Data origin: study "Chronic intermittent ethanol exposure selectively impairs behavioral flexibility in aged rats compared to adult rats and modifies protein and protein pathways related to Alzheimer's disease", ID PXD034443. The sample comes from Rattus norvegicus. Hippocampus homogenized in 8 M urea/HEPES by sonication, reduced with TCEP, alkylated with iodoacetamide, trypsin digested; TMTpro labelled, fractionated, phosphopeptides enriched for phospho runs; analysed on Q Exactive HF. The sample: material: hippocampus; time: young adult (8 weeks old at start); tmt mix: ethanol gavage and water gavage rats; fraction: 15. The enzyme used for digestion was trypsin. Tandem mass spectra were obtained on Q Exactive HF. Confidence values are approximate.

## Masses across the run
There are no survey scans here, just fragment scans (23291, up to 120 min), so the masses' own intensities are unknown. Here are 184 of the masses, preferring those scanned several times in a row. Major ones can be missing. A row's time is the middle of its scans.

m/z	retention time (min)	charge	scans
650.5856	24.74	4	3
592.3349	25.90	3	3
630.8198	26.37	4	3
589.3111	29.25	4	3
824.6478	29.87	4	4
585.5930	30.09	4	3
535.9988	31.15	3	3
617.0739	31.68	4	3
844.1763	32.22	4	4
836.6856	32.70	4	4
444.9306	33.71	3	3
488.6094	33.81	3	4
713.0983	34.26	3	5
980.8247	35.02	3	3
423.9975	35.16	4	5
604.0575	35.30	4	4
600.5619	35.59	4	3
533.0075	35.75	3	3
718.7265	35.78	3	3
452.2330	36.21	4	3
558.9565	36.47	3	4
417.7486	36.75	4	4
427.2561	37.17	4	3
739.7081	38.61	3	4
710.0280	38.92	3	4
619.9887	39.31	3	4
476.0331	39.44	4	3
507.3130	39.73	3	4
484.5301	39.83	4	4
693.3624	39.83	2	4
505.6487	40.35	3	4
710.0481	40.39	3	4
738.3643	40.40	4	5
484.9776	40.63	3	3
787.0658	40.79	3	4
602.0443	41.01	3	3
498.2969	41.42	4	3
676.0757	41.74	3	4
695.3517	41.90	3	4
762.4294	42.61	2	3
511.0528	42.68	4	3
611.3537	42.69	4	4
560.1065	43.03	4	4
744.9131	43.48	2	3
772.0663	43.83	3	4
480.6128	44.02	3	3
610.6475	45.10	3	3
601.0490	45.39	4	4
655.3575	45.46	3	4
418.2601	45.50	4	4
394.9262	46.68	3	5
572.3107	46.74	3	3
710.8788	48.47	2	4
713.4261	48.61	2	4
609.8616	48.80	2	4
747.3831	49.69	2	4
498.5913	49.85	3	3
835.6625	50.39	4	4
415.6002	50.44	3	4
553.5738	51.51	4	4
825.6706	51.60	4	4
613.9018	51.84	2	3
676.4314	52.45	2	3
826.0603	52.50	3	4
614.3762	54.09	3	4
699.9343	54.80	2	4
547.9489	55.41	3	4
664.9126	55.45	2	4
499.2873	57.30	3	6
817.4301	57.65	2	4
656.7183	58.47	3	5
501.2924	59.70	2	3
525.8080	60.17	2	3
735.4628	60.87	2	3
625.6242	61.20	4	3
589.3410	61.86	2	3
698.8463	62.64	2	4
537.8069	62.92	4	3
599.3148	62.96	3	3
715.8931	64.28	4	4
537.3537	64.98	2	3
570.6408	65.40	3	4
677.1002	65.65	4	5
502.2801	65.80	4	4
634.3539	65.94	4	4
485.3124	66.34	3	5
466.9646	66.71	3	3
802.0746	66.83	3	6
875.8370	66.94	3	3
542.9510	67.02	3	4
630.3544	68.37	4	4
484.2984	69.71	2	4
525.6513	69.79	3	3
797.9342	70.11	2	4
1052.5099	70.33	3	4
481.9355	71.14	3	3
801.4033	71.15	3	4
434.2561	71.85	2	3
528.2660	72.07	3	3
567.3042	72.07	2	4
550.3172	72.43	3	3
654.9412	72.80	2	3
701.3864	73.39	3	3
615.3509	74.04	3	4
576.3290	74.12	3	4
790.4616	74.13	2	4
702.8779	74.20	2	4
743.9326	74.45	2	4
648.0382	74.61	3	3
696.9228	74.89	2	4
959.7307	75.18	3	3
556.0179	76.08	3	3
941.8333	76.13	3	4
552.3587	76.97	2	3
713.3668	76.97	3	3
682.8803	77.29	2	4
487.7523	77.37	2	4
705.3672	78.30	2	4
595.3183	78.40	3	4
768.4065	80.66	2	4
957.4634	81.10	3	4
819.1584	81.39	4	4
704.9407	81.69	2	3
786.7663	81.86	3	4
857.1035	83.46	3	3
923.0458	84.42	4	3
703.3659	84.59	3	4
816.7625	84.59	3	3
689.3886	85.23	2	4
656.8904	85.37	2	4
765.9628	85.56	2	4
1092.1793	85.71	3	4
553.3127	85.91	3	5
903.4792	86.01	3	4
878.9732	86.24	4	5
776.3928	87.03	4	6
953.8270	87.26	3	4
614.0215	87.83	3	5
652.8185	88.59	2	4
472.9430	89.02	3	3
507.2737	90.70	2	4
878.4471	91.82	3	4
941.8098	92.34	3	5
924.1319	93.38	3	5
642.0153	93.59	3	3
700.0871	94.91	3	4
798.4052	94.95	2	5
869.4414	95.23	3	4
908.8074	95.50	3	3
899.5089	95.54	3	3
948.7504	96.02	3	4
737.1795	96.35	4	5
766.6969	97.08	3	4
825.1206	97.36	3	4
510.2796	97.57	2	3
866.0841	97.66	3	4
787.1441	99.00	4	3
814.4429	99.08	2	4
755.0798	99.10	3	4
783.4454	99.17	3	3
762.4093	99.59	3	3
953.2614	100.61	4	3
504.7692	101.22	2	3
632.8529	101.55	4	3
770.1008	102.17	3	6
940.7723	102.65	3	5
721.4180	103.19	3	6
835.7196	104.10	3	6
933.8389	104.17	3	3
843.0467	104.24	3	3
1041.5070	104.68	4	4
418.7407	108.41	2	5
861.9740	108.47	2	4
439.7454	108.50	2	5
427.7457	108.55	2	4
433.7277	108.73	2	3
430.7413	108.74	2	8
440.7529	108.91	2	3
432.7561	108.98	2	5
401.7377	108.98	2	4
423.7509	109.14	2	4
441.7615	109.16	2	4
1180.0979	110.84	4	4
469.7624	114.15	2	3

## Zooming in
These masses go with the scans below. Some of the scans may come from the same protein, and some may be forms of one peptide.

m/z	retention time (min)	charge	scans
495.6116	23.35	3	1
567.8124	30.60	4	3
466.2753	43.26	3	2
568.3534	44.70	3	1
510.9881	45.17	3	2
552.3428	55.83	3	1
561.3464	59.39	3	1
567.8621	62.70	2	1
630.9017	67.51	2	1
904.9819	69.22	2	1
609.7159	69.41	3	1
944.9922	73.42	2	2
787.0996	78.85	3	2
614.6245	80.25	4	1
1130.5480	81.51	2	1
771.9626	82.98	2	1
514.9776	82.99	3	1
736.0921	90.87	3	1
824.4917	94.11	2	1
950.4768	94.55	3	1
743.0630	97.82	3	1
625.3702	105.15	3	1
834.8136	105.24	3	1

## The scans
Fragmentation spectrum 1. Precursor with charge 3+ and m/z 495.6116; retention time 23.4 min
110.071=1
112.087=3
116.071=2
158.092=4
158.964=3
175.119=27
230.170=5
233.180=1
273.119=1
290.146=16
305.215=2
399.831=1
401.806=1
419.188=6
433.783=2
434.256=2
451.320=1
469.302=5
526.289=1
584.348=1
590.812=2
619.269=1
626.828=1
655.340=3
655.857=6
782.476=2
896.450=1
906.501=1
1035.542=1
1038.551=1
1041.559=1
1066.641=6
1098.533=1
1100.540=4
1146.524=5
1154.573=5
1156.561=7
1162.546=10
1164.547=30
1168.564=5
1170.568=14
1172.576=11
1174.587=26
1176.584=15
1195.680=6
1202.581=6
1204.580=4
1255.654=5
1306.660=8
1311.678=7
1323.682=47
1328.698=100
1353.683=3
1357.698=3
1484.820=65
Leading candidate: (tmtpro)-EK(tmtpro)AEEDR
Estimated probability: 99%
Protein: ATPase inhibitor, mitochondrial (Atp5if1, Q03344)
Peak assignments:
1484.820 prec
175.119 y1
290.146 y2
1195.680 b5
655.857 b6^2
1066.641 b4
419.188 y3
469.302 b3^2
158.092 y1-NH3
112.087 imm(R-NH3)
434.256 b1
305.215 tag ion
433.783 b2^2
619.269 y5
273.119 y2-NH3
526.289 y6^2

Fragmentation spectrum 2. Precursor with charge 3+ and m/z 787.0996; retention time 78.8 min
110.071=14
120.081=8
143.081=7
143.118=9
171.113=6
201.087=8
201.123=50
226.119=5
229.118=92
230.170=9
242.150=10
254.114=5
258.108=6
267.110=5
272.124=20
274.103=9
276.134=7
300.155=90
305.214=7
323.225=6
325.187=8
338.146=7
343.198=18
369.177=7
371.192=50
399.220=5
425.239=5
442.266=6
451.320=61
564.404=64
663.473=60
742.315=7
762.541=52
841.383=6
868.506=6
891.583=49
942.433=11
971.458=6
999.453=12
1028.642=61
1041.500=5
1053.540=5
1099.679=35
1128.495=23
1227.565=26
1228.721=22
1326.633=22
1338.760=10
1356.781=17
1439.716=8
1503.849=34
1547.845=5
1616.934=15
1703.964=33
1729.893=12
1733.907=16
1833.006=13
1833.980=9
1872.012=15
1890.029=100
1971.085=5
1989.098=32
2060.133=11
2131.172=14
Leading candidate: VEAAVGESLFQEAHEVVLK(tmtpro)
Estimated probability: 99%
Protein: glutathione transferase (Gstt3, A0A8I6GKZ0)
Peak assignments:
1890.029 y14
229.118 b2
300.155 b3
564.404 y2
1028.642 y6
451.320 y1
663.473 y3
762.541 y4
201.123 a2
371.192 b4
891.583 y5
1099.679 y7
1503.849 y10
1703.964 y12
1989.098 y15
1228.721 y8
272.124 int EAA
343.198 a4
1356.781 y9
1872.012 y14-H2O
1616.934 y11
110.071 imm(H)
2131.172 y17
1833.006 y13
2060.133 y16
242.150 int AAV
1338.760 y9-H2O
274.103 int GES
143.118 int AV-CO
201.087 int EA
120.081 imm(F)
338.146 int EAH
276.134 int FQ
143.081 int AA
305.214 tag ion
171.113 int AV
258.108 int QE
267.110 int HE
254.114 int EAA-H2O
1971.085 y15-H2O

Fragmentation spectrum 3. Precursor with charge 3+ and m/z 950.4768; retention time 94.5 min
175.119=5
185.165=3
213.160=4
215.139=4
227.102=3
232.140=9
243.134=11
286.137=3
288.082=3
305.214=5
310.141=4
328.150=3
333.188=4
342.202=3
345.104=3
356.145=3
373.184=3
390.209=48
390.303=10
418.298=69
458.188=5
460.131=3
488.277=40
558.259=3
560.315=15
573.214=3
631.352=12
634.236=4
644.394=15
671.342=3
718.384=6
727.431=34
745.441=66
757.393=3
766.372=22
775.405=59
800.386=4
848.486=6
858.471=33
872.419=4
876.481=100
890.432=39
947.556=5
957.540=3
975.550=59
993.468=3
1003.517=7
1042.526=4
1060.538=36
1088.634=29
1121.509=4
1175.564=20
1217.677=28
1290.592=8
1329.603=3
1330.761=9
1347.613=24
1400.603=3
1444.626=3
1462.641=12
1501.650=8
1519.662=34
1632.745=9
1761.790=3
Leading candidate: (tmtpro)-IPETMVLELGDGDDGLDGSAAVGTGR
Estimated probability: 99%
Protein: Diacylglycerol kinase theta (Dgkq, D3ZEY4)
Peak assignments:
876.481 b5
418.298 b1
745.441 b4
775.405 y9
975.550 b6
390.209 y4
890.432 y10
1060.538 y12
1519.662 y17
727.431 b4-H2O
858.471 b5-H2O
1088.634 b7
1217.677 b8
1347.613 y15
1175.564 y13
560.315 y6
644.394 b3
631.352 y7
1462.641 y16
243.134 int LE
390.303 a1
1330.761 b9
1632.745 y18
232.140 y2
1501.650 y17-H2O
1290.592 y14
1003.517 y11
718.384 y8
848.486 a5
175.119 y1
305.214 tag ion
947.556 a6
333.188 y3
872.419 y10-H2O
310.141 int PET-H2O
1042.526 y12-H2O
215.139 int LE-CO
213.160 int VL
286.137 int LGD
558.259 int PETMV
227.102 int PE
757.393 y9-H2O
671.342 int PETMVL
1329.603 y15-H2O
1761.790 y19
288.082 int DGD
957.540 b6-H2O
328.150 int PET
342.202 int VLE
1444.626 y16-H2O
185.165 int VL-CO
373.184 y4-NH3
345.104 int GDGD

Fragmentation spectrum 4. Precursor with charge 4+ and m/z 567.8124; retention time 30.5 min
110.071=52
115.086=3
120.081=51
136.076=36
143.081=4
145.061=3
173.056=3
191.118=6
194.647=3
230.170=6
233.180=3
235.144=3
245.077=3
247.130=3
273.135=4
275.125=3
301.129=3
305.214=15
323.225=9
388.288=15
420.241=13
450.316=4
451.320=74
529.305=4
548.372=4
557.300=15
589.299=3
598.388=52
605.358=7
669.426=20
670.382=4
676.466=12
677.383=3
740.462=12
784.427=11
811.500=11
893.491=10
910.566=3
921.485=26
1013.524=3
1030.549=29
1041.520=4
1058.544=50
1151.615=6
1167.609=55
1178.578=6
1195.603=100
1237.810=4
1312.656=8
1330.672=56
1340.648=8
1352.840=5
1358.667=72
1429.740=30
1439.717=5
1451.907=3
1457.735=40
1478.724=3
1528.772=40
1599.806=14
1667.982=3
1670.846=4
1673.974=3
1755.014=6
Leading candidate: (tmtpro)-DHLNHHHYVAAAFK(tmtpro)
Estimated probability: 99%
Protein: Leucine-rich repeat-containing protein 4B (Lrrc4b, P0CC10)
Peak assignments:
1195.603 b7
451.320 y1
1358.667 b8
1330.672 a8
1167.609 a7
110.071 imm(H)
598.388 y2
120.081 imm(F)
1058.544 b6
1528.772 b10
1457.735 b9
136.076 imm(Y)
1429.740 a9
1030.549 a6
921.485 b5
669.426 y3
557.300 b2
305.214 tag ion
1599.806 b11
420.241 b1
740.462 y4
811.500 y5
784.427 b4
893.491 a5
1340.648 b8-H2O
1178.578 b7-NH3
1439.717 b9-H2O
143.081 int AA
1670.846 b12
670.382 b3
273.135 int HY-CO
529.305 a2
1041.520 b6-NH3
115.086 int AA-CO
275.125 int HH
589.299 b7-H2O^2
301.129 int HY
910.566 y6
247.130 int HH-CO

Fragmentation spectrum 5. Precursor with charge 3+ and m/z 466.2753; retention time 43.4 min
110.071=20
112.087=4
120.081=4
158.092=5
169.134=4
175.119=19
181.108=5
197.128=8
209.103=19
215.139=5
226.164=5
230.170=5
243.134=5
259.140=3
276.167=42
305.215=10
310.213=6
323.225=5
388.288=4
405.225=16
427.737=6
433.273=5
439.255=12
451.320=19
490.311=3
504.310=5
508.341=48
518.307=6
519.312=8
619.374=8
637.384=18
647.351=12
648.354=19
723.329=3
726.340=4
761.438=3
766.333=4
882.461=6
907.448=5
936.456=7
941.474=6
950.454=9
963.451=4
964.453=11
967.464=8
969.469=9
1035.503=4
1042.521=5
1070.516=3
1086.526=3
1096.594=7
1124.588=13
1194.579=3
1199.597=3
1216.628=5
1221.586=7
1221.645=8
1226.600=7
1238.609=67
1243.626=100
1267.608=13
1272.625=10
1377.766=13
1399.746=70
Leading candidate: HAPVLELEGK(tmtpro)
Estimated probability: 99%
Protein: Adenylyl cyclase-associated protein 2 (Cap2, P52481)
Peak assignments:
508.341 y2
110.071 imm(H)
451.320 y1
209.103 b2
637.384 y3
405.225 b4
647.351 b6
439.255 int PVLE
305.215 tag ion
619.374 y3-H2O
518.307 b5
310.213 int PVL
181.108 a2
226.164 y1^2
490.311 a5

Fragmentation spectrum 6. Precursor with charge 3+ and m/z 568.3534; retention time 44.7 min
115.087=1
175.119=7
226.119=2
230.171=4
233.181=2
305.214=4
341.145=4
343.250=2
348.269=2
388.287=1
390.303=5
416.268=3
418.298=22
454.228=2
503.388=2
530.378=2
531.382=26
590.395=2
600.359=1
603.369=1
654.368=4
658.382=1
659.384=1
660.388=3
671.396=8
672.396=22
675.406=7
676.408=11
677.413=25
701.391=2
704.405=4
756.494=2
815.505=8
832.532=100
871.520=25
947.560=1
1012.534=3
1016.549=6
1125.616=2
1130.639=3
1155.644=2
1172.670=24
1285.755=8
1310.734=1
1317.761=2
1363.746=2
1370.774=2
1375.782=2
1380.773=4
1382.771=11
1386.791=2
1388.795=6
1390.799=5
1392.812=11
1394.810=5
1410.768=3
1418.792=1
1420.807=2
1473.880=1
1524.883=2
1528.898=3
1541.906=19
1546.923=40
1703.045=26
Leading candidate: (tmtpro)-LLPQDPQK(tmtpro)R
Estimated probability: 99%
Protein: Maleylacetoacetate isomerase (Gstz1, P57113)
Peak assignments:
832.532 y4
1703.045 prec
531.382 b2
871.520 b5
1172.670 y7
418.298 b1
815.505 y4-NH3
1285.755 y8
175.119 y1
390.303 a1
305.214 tag ion
341.145 int PQD
226.119 int PQ
503.388 a2
590.395 y2-NH3
454.228 int LPQD
1155.644 y7-NH3
756.494 b4
947.560 y5

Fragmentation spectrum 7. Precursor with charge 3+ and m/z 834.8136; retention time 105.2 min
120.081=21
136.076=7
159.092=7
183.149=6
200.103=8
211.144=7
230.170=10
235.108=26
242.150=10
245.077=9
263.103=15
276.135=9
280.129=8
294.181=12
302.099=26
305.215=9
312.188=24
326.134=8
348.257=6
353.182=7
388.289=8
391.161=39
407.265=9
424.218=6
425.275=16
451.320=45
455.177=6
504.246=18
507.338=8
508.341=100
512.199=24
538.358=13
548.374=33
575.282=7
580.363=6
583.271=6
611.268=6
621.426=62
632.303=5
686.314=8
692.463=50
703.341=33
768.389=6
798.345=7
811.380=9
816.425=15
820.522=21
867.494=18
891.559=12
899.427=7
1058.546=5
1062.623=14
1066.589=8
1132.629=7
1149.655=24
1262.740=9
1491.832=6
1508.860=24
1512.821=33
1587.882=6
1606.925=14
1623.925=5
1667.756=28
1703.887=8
Leading candidate: DFQLQALPLTLLSGNAQALGK(tmtpro)
Estimated probability: 99%
Protein: Diacylglycerol kinase theta (Dgkq, D3ZEY4)
Peak assignments:
508.341 y2
621.426 y3
692.463 y4
451.320 y1
391.161 b3
703.341 b6
235.108 a2
1149.655 y9
820.522 y5
120.081 imm(F)
504.246 b4
425.275 int LPLT
263.103 b2
816.425 b7
1062.623 y8
538.358 int PLTLL
891.559 y6
242.150 int QL
276.135 int FQ
1262.740 y10
305.215 tag ion
200.103 int QA
686.314 b6-NH3
1132.629 y9-NH3
211.144 int LP
183.149 int LP-CO
632.303 b5

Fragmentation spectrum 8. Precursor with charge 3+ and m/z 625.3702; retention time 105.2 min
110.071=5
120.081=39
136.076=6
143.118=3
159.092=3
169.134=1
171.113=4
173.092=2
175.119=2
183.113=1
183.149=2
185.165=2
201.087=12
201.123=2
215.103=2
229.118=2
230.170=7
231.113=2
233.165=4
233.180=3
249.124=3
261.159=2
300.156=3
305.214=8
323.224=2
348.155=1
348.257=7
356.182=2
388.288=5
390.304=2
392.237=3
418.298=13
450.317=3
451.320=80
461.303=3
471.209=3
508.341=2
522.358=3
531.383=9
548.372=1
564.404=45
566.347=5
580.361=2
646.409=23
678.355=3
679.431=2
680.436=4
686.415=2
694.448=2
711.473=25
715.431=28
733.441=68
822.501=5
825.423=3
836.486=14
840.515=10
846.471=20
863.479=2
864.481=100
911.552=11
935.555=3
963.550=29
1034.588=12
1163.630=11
Leading candidate: (tmtpro)-LIN(deam)SMVAEFLK(tmtpro)
Estimated probability: 99%
Protein: Adenylyl cyclase-associated protein 2 (Cap2, P52481)
Peak assignments:
864.481 b5
451.320 y1
733.441 b4
564.404 y2
120.081 imm(F)
963.550 b6
715.431 b4-H2O
711.473 y3
646.409 b3
846.471 b5-H2O
836.486 a5
418.298 b1
1034.588 b7
201.087 int AE
911.552 y5
1163.630 b8
840.515 y4
531.383 b2
305.214 tag ion
822.501 y4-H2O
233.165 int FL-CO
171.113 int VA
935.555 a6
143.118 int VA-CO
300.156 int VAE
694.448 y3-NH3
390.304 a1
173.092 int AE-CO
261.159 int FL
229.118 int IN(deam)
201.123 int IN(deam)-CO
348.155 int AEF

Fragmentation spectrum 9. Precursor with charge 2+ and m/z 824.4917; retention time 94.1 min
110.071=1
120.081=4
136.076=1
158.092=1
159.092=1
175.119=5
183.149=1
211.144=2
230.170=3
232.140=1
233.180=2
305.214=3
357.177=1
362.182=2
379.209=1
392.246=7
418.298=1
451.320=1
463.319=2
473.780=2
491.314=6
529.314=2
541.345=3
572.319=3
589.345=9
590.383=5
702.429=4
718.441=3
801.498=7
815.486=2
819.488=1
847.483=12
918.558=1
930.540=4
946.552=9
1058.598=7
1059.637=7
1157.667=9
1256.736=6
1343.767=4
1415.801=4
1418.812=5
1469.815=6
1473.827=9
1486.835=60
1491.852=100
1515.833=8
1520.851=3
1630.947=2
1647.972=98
Leading candidate: (tmtpro)-SVVQEVLPLFGR
Estimated probability: 99%
Protein: Diacylglycerol kinase theta (Dgkq, D3ZEY4)
Peak assignments:
1647.972 prec
847.483 b5
589.345 y5
946.552 b6
1157.667 y10
1059.637 b7
1058.598 y9
801.498 y7
392.246 b1
1256.736 y11
491.314 b2
590.383 b3
175.119 y1
930.540 y8
120.081 imm(F)
702.429 y6
718.441 b4
572.319 y5-NH3
305.214 tag ion
815.486 prec-H2O^2
362.182 y3-NH3
463.319 a2
158.092 y1-NH3
379.209 y3
918.558 a6
819.488 a5
357.177 int VQE
232.140 y2

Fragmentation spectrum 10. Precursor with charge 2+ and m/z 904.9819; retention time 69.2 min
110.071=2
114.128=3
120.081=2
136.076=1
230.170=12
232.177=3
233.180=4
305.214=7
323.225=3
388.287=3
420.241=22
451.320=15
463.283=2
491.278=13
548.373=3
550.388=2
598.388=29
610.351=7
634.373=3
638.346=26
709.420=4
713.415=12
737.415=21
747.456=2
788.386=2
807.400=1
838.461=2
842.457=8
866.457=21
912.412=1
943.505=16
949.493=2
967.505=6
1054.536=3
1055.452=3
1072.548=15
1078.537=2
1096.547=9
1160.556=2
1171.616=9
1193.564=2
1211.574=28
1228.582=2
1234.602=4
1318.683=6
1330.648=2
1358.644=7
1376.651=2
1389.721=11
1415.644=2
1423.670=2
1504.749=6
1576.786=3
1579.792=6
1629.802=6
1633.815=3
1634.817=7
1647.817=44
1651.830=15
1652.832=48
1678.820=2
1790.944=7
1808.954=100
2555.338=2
Leading candidate: (tmtpro)-DAFVETEDFK(tmtpro)
Estimated probability: 99%
Protein: Sphingomyelin phosphodiesterase 2 (Smpd2, Q9ET64)
Peak assignments:
1808.954 prec
598.388 y2
1211.574 b8
638.346 b3
420.241 b1
737.415 b4
866.457 b5
943.505 y5
451.320 y1
1072.548 y6
491.278 b2
713.415 y3
1389.721 y9
1096.547 b7
1171.616 y7
842.457 y4
305.214 tag ion
610.351 a3
1358.644 b9
1318.683 y8
967.505 b6
709.420 a4
1054.536 y6-H2O
120.081 imm(F)
949.493 b6-H2O
463.283 a2
1330.648 a9
838.461 a5
1193.564 b8-H2O
1078.537 b7-H2O

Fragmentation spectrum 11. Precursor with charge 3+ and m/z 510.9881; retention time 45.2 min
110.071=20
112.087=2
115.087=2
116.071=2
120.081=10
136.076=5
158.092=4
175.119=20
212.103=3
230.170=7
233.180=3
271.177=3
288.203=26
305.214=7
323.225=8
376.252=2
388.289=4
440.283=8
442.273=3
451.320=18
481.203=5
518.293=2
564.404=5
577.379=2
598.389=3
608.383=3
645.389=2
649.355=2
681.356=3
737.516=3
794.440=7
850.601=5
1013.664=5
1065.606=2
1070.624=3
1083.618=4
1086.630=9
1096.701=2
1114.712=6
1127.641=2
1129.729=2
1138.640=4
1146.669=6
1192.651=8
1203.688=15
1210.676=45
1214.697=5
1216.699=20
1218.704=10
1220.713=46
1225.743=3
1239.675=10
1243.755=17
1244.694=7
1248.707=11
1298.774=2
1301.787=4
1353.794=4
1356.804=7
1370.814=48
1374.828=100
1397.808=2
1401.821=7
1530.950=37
Leading candidate: (tmtpro)-K(tmtpro)LYTELR
Estimated probability: 99%
Protein: Protein phosphatase 1 regulatory subunit (Ppp1r12c, A0A0G2K4R1)
Peak assignments:
1530.950 prec
288.203 y2
175.119 y1
1243.755 b5
305.214 tag ion
794.440 y6
1114.712 b4
1013.664 b3
850.601 b2
136.076 imm(Y)
158.092 y1-NH3
681.356 y5
1225.743 b5-H2O
271.177 y2-NH3
737.516 b1
518.293 y4
1096.701 b4-H2O
112.087 imm(R-NH3)

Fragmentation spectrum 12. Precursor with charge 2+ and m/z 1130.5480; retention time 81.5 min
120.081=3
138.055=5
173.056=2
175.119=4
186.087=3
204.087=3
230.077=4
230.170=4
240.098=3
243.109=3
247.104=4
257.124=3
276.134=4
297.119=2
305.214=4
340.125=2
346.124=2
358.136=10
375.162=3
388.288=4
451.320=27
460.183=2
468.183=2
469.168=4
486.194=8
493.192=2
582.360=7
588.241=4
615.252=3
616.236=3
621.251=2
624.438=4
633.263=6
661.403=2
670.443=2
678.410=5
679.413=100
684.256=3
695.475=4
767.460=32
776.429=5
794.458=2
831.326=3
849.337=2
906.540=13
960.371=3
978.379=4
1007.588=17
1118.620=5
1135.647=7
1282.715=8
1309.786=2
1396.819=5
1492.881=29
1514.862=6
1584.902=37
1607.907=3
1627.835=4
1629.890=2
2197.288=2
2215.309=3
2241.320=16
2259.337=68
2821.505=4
Leading candidate: DGGQQFSEEFQTLNPMK(tmtpro)
Estimated probability: 99%
Protein: Maleylacetoacetate isomerase (Gstz1, P57113)
Peak assignments:
679.413 y3
451.320 y1
1007.588 y6
906.540 y5
358.136 b4
486.194 b5
1282.715 y8
1135.647 y7
582.360 y2
633.263 b6
776.429 y4-NH3
1118.620 y7-NH3
469.168 b5-NH3
305.214 tag ion
276.134 int QF
978.379 b9
230.077 b3
1627.835 y11
831.326 b8-H2O
186.087 int GQ
257.124 int QQ
616.236 b6-NH3
615.252 b6-H2O
120.081 imm(F)
243.109 int GGQ
960.371 b9-H2O
340.125 b4-H2O
661.403 y3-H2O
849.337 b8
468.183 b5-H2O
346.124 int SEE
173.056 b2
493.192 int FSEE

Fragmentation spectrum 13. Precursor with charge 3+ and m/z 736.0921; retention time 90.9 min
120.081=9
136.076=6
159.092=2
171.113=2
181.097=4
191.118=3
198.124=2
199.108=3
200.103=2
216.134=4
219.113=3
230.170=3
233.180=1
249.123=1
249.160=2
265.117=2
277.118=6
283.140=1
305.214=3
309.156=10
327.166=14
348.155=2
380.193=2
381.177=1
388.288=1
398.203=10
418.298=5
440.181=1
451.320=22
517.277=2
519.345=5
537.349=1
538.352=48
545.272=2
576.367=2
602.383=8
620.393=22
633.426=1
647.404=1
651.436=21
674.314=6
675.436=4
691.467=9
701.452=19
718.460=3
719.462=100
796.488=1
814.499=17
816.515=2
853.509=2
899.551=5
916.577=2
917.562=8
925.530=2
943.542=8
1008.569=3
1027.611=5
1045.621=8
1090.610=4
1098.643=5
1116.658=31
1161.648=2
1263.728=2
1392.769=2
Leading candidate: (tmtpro)-LTTVPTQAFEYLSK(tmtpro)
Estimated probability: 99%
Protein: Leucine-rich repeat-containing protein 4B (Lrrc4b, P0CC10)
Peak assignments:
719.462 b4
538.352 y2
1116.658 b8
451.320 y1
620.393 b3
651.436 y3
701.452 b4-H2O
814.499 y4
327.166 int PTQ
309.156 int PTQ-H2O
398.203 int PTQA
120.081 imm(F)
691.467 a4
602.383 b3-H2O
1045.621 b7
943.542 y5
917.562 b6
277.118 int FE
674.314 int PTQAFE
136.076 imm(Y)
418.298 b1
519.345 b2
1027.611 b7-H2O
1098.643 b8-H2O
899.551 b6-H2O
1090.610 y6
181.097 int PT-H2O
199.108 int PT
305.214 tag ion
219.113 int AF
191.118 int AF-CO
1392.769 b10
925.530 y5-H2O
545.272 int PTQAF
171.113 int PT-CO
1161.648 y7
1263.728 b9
816.515 b5
200.103 int QA
348.155 int AFE
249.123 int FE-CO
796.488 y4-H2O
440.181 int FEY
633.426 y3-H2O

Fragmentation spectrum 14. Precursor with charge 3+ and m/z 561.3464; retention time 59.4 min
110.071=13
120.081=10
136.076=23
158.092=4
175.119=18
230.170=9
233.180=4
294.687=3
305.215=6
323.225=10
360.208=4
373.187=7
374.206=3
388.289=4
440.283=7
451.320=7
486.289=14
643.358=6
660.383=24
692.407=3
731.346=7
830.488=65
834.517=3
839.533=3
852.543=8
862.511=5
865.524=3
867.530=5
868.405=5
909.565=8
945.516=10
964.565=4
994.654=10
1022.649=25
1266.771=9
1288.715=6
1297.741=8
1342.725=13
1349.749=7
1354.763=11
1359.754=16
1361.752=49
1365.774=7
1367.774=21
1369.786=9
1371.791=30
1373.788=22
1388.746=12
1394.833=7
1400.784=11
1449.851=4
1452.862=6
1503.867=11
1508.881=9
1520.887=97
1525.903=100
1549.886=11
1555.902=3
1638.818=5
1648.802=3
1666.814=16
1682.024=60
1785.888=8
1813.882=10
Leading candidate: (tmtpro)-K(tmtpro)N(deam)GIPFQLR
Estimated probability: 99%
Protein: glutathione transferase (Gstt3, A0A8I6GKZ0)
Peak assignments:
830.488 y7
1682.024 prec
1022.649 b4
660.383 y5
175.119 y1
994.654 a4
120.081 imm(F)
945.516 y8
1266.771 b6
909.565 b3
852.543 b2
373.187 int PFQ
1394.833 b7
305.215 tag ion
643.358 y5-NH3
158.092 y1-NH3

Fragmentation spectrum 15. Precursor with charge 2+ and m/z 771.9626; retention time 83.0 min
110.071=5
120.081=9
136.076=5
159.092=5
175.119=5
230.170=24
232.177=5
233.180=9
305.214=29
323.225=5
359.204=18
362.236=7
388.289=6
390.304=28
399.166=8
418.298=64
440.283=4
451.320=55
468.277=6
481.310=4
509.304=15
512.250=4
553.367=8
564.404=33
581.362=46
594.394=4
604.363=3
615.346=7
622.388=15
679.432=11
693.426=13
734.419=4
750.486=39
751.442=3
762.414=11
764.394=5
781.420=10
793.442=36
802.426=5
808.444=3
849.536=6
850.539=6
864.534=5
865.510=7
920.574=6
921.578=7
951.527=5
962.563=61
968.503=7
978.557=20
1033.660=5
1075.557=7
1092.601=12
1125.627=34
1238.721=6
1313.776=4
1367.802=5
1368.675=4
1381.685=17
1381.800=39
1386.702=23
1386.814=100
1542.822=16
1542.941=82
Leading candidate: (tmtpro)-IYPDWLK(tmtpro)
Estimated probability: 99%
Protein: Diacylglycerol kinase theta (Dgkq, D3ZEY4)
Peak assignments:
418.298 b1
962.563 y5
451.320 y1
581.362 b2
750.486 y3
793.442 b4
1125.627 y6
564.404 y2
305.214 tag ion
390.304 a1
1092.601 b6
553.367 a2
399.166 int PDW
865.510 y4
159.092 imm(W)
136.076 imm(Y)
512.250 int PDWL
Another precursor seems to contribute: (tmtpro)-YFFPPLDSPR (2+), giving y1 175.119, y3 359.204, b2 615.346, b3 762.414, y7 781.420, y9 1075.557

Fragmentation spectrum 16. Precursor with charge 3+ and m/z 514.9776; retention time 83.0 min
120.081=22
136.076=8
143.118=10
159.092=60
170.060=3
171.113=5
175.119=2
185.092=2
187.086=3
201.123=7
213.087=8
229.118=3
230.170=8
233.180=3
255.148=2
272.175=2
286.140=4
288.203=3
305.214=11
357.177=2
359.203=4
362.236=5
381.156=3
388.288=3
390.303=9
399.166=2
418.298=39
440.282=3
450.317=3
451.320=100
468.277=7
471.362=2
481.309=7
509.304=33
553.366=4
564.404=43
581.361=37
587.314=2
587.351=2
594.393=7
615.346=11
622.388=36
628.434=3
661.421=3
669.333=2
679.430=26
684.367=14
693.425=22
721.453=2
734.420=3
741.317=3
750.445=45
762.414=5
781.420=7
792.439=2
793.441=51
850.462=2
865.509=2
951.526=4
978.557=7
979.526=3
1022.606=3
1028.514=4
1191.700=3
Same neutral mass as scan 15, at another charge and at about the same time. The peaks in common include scan 15's b1, b2, b4, y1, y2 and y4.
Leading candidate: (tmtpro)-IYPDWLK(tmtpro)
Estimated probability: 99%
Protein: Diacylglycerol kinase theta (Dgkq, D3ZEY4)
Peak assignments:
451.320 y1
159.092 imm(W)
793.441 b4
564.404 y2
418.298 b1
581.361 b2
509.304 prec-NH3^3
305.214 tag ion
390.303 a1
136.076 imm(Y)
213.087 int PD
951.526 a5
553.366 a2
979.526 b5
865.509 y4
399.166 int PDW
185.092 int PD-CO

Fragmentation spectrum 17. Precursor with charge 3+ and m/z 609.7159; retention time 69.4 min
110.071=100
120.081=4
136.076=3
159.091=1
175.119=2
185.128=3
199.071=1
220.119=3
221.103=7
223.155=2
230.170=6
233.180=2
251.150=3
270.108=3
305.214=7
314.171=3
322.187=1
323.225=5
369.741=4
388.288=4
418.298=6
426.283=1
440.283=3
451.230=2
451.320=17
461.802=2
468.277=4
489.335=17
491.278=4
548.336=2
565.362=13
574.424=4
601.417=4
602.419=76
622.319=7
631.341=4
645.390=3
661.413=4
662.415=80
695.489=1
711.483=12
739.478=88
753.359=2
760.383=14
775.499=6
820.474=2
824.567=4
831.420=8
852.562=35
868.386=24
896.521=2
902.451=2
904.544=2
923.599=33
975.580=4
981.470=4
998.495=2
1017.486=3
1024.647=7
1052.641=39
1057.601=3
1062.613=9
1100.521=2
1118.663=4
Leading candidate: (tmtpro)-LALHLAEIPNK(tmtpro)
Estimated probability: 99%
Protein: Adenosine deaminase-like (A0ABK0LMV3)
Peak assignments:
110.071 imm(H)
739.478 b4
662.415 y3
602.419 b3
1052.641 b7
852.562 b5
923.599 b6
489.335 b2
451.320 y1
565.362 y2
711.483 a4
305.214 tag ion
1024.647 a7
775.499 y4
418.298 b1
975.580 y6
824.567 a5
574.424 a3
185.128 int AL
645.390 y3-NH3
314.171 int LAE
251.150 int LH
451.230 int HLAE
904.544 y5
548.336 y2-NH3
223.155 int LH-CO
322.187 int ALH

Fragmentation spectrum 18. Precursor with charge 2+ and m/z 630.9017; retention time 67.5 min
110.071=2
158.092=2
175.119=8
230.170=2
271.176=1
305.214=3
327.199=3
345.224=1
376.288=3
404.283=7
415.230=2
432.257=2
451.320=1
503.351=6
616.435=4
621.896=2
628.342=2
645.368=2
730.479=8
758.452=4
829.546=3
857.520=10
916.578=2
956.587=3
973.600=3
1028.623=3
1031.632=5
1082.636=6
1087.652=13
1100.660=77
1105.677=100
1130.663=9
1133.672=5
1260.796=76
Leading candidate: (tmtpro)-VVINVSGLR
Estimated probability: 99%
Protein: Potassium voltage-gated channel subfamily A member 4 (Kcna4, P15385)
Peak assignments:
1260.796 prec
857.520 y8
730.479 b4
175.119 y1
404.283 b1
503.351 b2
616.435 b3
758.452 y7
376.288 a1
829.546 b5
305.214 tag ion
973.600 b7
415.230 y4-NH3
628.342 y6-NH3
645.368 y6
621.896 prec-H2O^2
158.092 y1-NH3
432.257 y4
916.578 b6
345.224 y3
271.176 y2-NH3

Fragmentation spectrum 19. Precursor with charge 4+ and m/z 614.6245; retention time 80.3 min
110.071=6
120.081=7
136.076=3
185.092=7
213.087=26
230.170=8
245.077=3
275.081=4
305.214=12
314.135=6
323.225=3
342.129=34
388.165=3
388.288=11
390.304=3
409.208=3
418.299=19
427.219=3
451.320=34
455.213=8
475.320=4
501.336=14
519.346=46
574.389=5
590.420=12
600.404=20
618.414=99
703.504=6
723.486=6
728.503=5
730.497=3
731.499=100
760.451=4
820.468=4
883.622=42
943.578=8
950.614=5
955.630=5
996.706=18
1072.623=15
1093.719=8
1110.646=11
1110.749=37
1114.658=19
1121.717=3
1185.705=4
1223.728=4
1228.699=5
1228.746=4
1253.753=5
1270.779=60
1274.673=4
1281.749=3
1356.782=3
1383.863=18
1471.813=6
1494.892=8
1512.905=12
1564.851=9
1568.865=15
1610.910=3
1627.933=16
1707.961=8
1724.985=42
Leading candidate: (tmtpro)-LTVLPDELC(cam)NLK(tmtpro)K(tmtpro)
Estimated probability: 99%
Protein: Leucine-rich repeat-containing protein 57 (Lrrc57, Q5FVI3)
Peak assignments:
731.499 b4
618.414 b3
1270.779 y5
519.346 b2
1724.985 y9
883.622 y2
1110.749 y4
342.129 int PDE
451.320 y1
213.087 int PD
600.404 b3-H2O
418.299 b1
996.706 y3
1383.863 y6
1627.933 y8
1072.623 b7
501.336 b2-H2O
1512.905 y7
590.420 a3
305.214 tag ion
1093.719 y4-NH3
455.213 int LPDE
1494.892 y7-H2O
1707.961 y9-NH3
943.578 b6
185.092 int PD-CO
703.504 a4
1253.753 y5-NH3
275.081 int C(cam)N
820.468 int C(cam)NLK(tmtpro)
1185.705 b8
390.304 a1
1610.910 y8-NH3
388.165 int LC(cam)N
245.077 int DE

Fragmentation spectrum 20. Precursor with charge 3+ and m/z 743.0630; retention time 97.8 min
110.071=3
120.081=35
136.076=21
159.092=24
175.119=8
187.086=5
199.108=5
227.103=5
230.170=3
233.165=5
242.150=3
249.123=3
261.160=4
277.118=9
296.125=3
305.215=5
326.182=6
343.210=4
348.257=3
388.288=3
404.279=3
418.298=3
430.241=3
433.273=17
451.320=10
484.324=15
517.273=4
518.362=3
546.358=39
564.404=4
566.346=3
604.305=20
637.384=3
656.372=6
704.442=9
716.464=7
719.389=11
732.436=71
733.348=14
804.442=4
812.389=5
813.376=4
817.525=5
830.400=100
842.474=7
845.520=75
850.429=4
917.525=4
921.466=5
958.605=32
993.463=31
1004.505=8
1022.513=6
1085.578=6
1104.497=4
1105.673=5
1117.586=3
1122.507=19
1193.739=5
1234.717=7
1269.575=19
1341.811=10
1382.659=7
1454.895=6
Leading candidate: (tmtpro)-QIWLLFEYPESSSPAR
Estimated probability: 99%
Protein: Potassium voltage-gated channel subfamily A member 4 (Kcna4, P15385)
Peak assignments:
830.400 y8
845.520 b4
732.436 b3
546.358 b2
120.081 imm(F)
958.605 b5
993.463 y9
159.092 imm(W)
136.076 imm(Y)
604.305 y6
1122.507 y10
1269.575 y11
433.273 b1
733.348 y7
704.442 a3
277.118 int FE
175.119 y1
1382.659 y12
1234.717 b7
326.182 y3-NH3
233.165 int LF-CO
227.103 int PE
199.108 int PE-CO
1105.673 b6
812.389 y8-H2O
817.525 a4
305.215 tag ion
261.160 int LF
813.376 y8-NH3
343.210 y3
517.273 y5
1104.497 y10-H2O
518.362 a2
430.241 y4
249.123 int FE-CO

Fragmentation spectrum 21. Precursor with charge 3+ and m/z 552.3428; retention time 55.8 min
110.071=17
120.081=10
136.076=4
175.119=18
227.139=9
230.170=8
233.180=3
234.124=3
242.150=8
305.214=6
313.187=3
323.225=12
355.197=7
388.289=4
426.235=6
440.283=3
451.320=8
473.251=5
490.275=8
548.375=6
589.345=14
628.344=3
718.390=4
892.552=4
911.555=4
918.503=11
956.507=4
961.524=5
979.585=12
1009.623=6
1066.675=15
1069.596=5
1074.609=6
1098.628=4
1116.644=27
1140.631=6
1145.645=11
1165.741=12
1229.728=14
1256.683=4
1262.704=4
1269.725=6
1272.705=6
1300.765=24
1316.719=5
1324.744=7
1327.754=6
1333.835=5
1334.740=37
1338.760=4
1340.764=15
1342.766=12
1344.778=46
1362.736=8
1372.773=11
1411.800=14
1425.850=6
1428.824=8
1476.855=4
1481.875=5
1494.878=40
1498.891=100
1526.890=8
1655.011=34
Leading candidate: (tmtpro)-K(tmtpro)SLEVPAFR
Estimated probability: 90%
Protein: Diacylglycerol kinase theta (Dgkq, D3ZEY4)
Peak assignments:
1655.011 prec
175.119 y1
1066.675 b4
589.345 y5
1165.741 b5
918.503 y8
120.081 imm(F)
490.275 y4
305.214 tag ion
473.251 y4-NH3
1333.835 b7
718.390 y6

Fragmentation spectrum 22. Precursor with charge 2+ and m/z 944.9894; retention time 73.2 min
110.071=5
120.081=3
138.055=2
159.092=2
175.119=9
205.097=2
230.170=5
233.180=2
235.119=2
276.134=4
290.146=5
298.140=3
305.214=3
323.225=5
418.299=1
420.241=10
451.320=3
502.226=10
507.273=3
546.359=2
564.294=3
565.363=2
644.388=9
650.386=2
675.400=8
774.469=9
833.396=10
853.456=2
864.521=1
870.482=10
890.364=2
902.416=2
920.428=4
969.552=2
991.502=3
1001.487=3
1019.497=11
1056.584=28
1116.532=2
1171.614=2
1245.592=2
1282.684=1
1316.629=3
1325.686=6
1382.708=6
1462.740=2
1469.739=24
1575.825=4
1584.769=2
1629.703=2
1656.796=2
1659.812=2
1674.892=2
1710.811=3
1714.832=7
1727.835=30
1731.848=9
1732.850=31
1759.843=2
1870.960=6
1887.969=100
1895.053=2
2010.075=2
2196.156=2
Leading candidate: (tmtpro)-DSGPGDSVPEAWVIR
Estimated probability: 99%
Protein: Diacylglycerol kinase theta (Dgkq, D3ZEY4)
Peak assignments:
1056.584 y9
1469.739 y14
1019.497 b8
870.482 y7
833.396 b6
420.241 b1
175.119 y1
644.388 y5
1382.708 y13
1325.686 y12
920.428 b7
564.294 b3
1001.487 b8-H2O
305.214 tag ion
507.273 b2
1316.629 b11
298.140 int PEA
991.502 a8
159.092 imm(W)
969.552 y8
1245.592 b10
1171.614 y10
902.416 b7-H2O
853.456 y7-NH3
Another precursor seems to contribute: (tmtpro)-LQEVPHEGPM(ox)C(cam)DLLWSDPDDR (3+), giving y2 290.146, y4 502.226, b2 546.359, b3 675.400, b4 774.469, y7 890.364, y9 1116.532

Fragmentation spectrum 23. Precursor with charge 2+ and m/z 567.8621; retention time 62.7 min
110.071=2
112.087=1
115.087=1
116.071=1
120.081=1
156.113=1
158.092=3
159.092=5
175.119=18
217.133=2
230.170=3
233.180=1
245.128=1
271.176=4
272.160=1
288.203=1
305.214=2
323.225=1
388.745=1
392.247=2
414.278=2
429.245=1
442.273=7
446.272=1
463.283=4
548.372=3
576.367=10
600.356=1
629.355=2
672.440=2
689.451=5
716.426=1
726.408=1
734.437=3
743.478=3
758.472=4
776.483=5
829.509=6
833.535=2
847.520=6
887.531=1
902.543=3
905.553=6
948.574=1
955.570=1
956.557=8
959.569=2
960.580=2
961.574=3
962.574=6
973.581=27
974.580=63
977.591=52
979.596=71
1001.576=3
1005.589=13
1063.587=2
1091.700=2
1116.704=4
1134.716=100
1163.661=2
Leading candidate: (tmtpro)-SALISALR
Estimated probability: 99%
Protein: Sphingomyelin phosphodiesterase 2 (Smpd2, Q9ET64)
Peak assignments:
1134.716 prec
175.119 y1
576.367 b3
829.509 b6-H2O
847.520 b6
689.451 b4
776.483 b5
758.472 b5-H2O
463.283 b2
271.176 y2-NH3
158.092 y1-NH3
548.372 a3
743.478 y7
305.214 tag ion
392.247 b1
672.440 y6
446.272 y4
112.087 imm(R-NH3)
288.203 y2
429.245 y4-NH3

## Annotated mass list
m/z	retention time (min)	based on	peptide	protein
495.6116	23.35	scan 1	(tmtpro)-EK(tmtpro)AEEDR	Atp5if1
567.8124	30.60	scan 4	(tmtpro)-DHLNHHHYVAAAFK(tmtpro)	Lrrc4b
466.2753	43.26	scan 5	HAPVLELEGK(tmtpro)	Cap2
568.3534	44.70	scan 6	(tmtpro)-LLPQDPQK(tmtpro)R	Gstz1
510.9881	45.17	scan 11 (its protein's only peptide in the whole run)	(tmtpro)-K(tmtpro)LYTELR	Ppp1r12c (rests on one peptide)
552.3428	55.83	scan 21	(tmtpro)-K(tmtpro)SLEVPAFR	Dgkq
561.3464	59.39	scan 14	(tmtpro)-K(tmtpro)N(deam)GIPFQLR	Gstt3
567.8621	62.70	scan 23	(tmtpro)-SALISALR	Smpd2
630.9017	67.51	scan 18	(tmtpro)-VVINVSGLR	Kcna4
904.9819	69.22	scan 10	(tmtpro)-DAFVETEDFK(tmtpro)	Smpd2
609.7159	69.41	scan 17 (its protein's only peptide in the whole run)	(tmtpro)-LALHLAEIPNK(tmtpro)	Adenosine deaminase-like (A0ABK0LMV3) (rests on one peptide)
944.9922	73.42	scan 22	(tmtpro)-DSGPGDSVPEAWVIR	Dgkq
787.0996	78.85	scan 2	VEAAVGESLFQEAHEVVLK(tmtpro)	Gstt3
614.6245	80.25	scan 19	(tmtpro)-LTVLPDELC(cam)NLK(tmtpro)K(tmtpro)	Lrrc57
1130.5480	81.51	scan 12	DGGQQFSEEFQTLNPMK(tmtpro)	Gstz1
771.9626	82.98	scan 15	(tmtpro)-IYPDWLK(tmtpro)	Dgkq
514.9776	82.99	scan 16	(tmtpro)-IYPDWLK(tmtpro)	Dgkq
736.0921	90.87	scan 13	(tmtpro)-LTTVPTQAFEYLSK(tmtpro)	Lrrc4b
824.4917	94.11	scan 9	(tmtpro)-SVVQEVLPLFGR	Dgkq
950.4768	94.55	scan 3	(tmtpro)-IPETMVLELGDGDDGLDGSAAVGTGR	Dgkq
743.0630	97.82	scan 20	(tmtpro)-QIWLLFEYPESSSPAR	Kcna4
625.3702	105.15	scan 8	(tmtpro)-LIN(deam)SMVAEFLK(tmtpro)	Cap2
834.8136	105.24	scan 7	DFQLQALPLTLLSGNAQALGK(tmtpro)	Dgkq

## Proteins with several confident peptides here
- Scans 2 and 14: 2 peptides of glutathione transferase (Gstt3, A0A8I6GKZ0). These scans cover residues 80-88 and 255-273 of its 298 residues.
- Scans 3, 7, 9, 15, 16, 21 and 22: 6 peptides of Diacylglycerol kinase theta (Dgkq, D3ZEY4). These scans cover residues 134-142, 258-283, 340-360, 371-385, 396-402 and 420-431 of its 937 residues.
- Scans 4 and 13: 2 peptides of Leucine-rich repeat-containing protein 4B (Lrrc4b, P0CC10). These scans cover residues 148-161 and 656-669 of its 709 residues.
- Scans 5 and 8: 2 peptides of Adenylyl cyclase-associated protein 2 (Cap2, P52481). These scans cover residues 53-63 and 321-330 of its 477 residues.
- Scans 6 and 12: 2 peptides of Maleylacetoacetate isomerase (Gstz1, P57113). These scans cover residues 41-57 and 88-96 of its 216 residues.
- Scans 10 and 23: 2 peptides of Sphingomyelin phosphodiesterase 2 (Smpd2, Q9ET64). These scans cover residues 199-208 and 300-307 of its 422 residues.
- Scans 18 and 20: 2 peptides of Potassium voltage-gated channel subfamily A member 4 (Kcna4, P15385). These scans cover residues 180-188 and 294-309 of its 655 residues.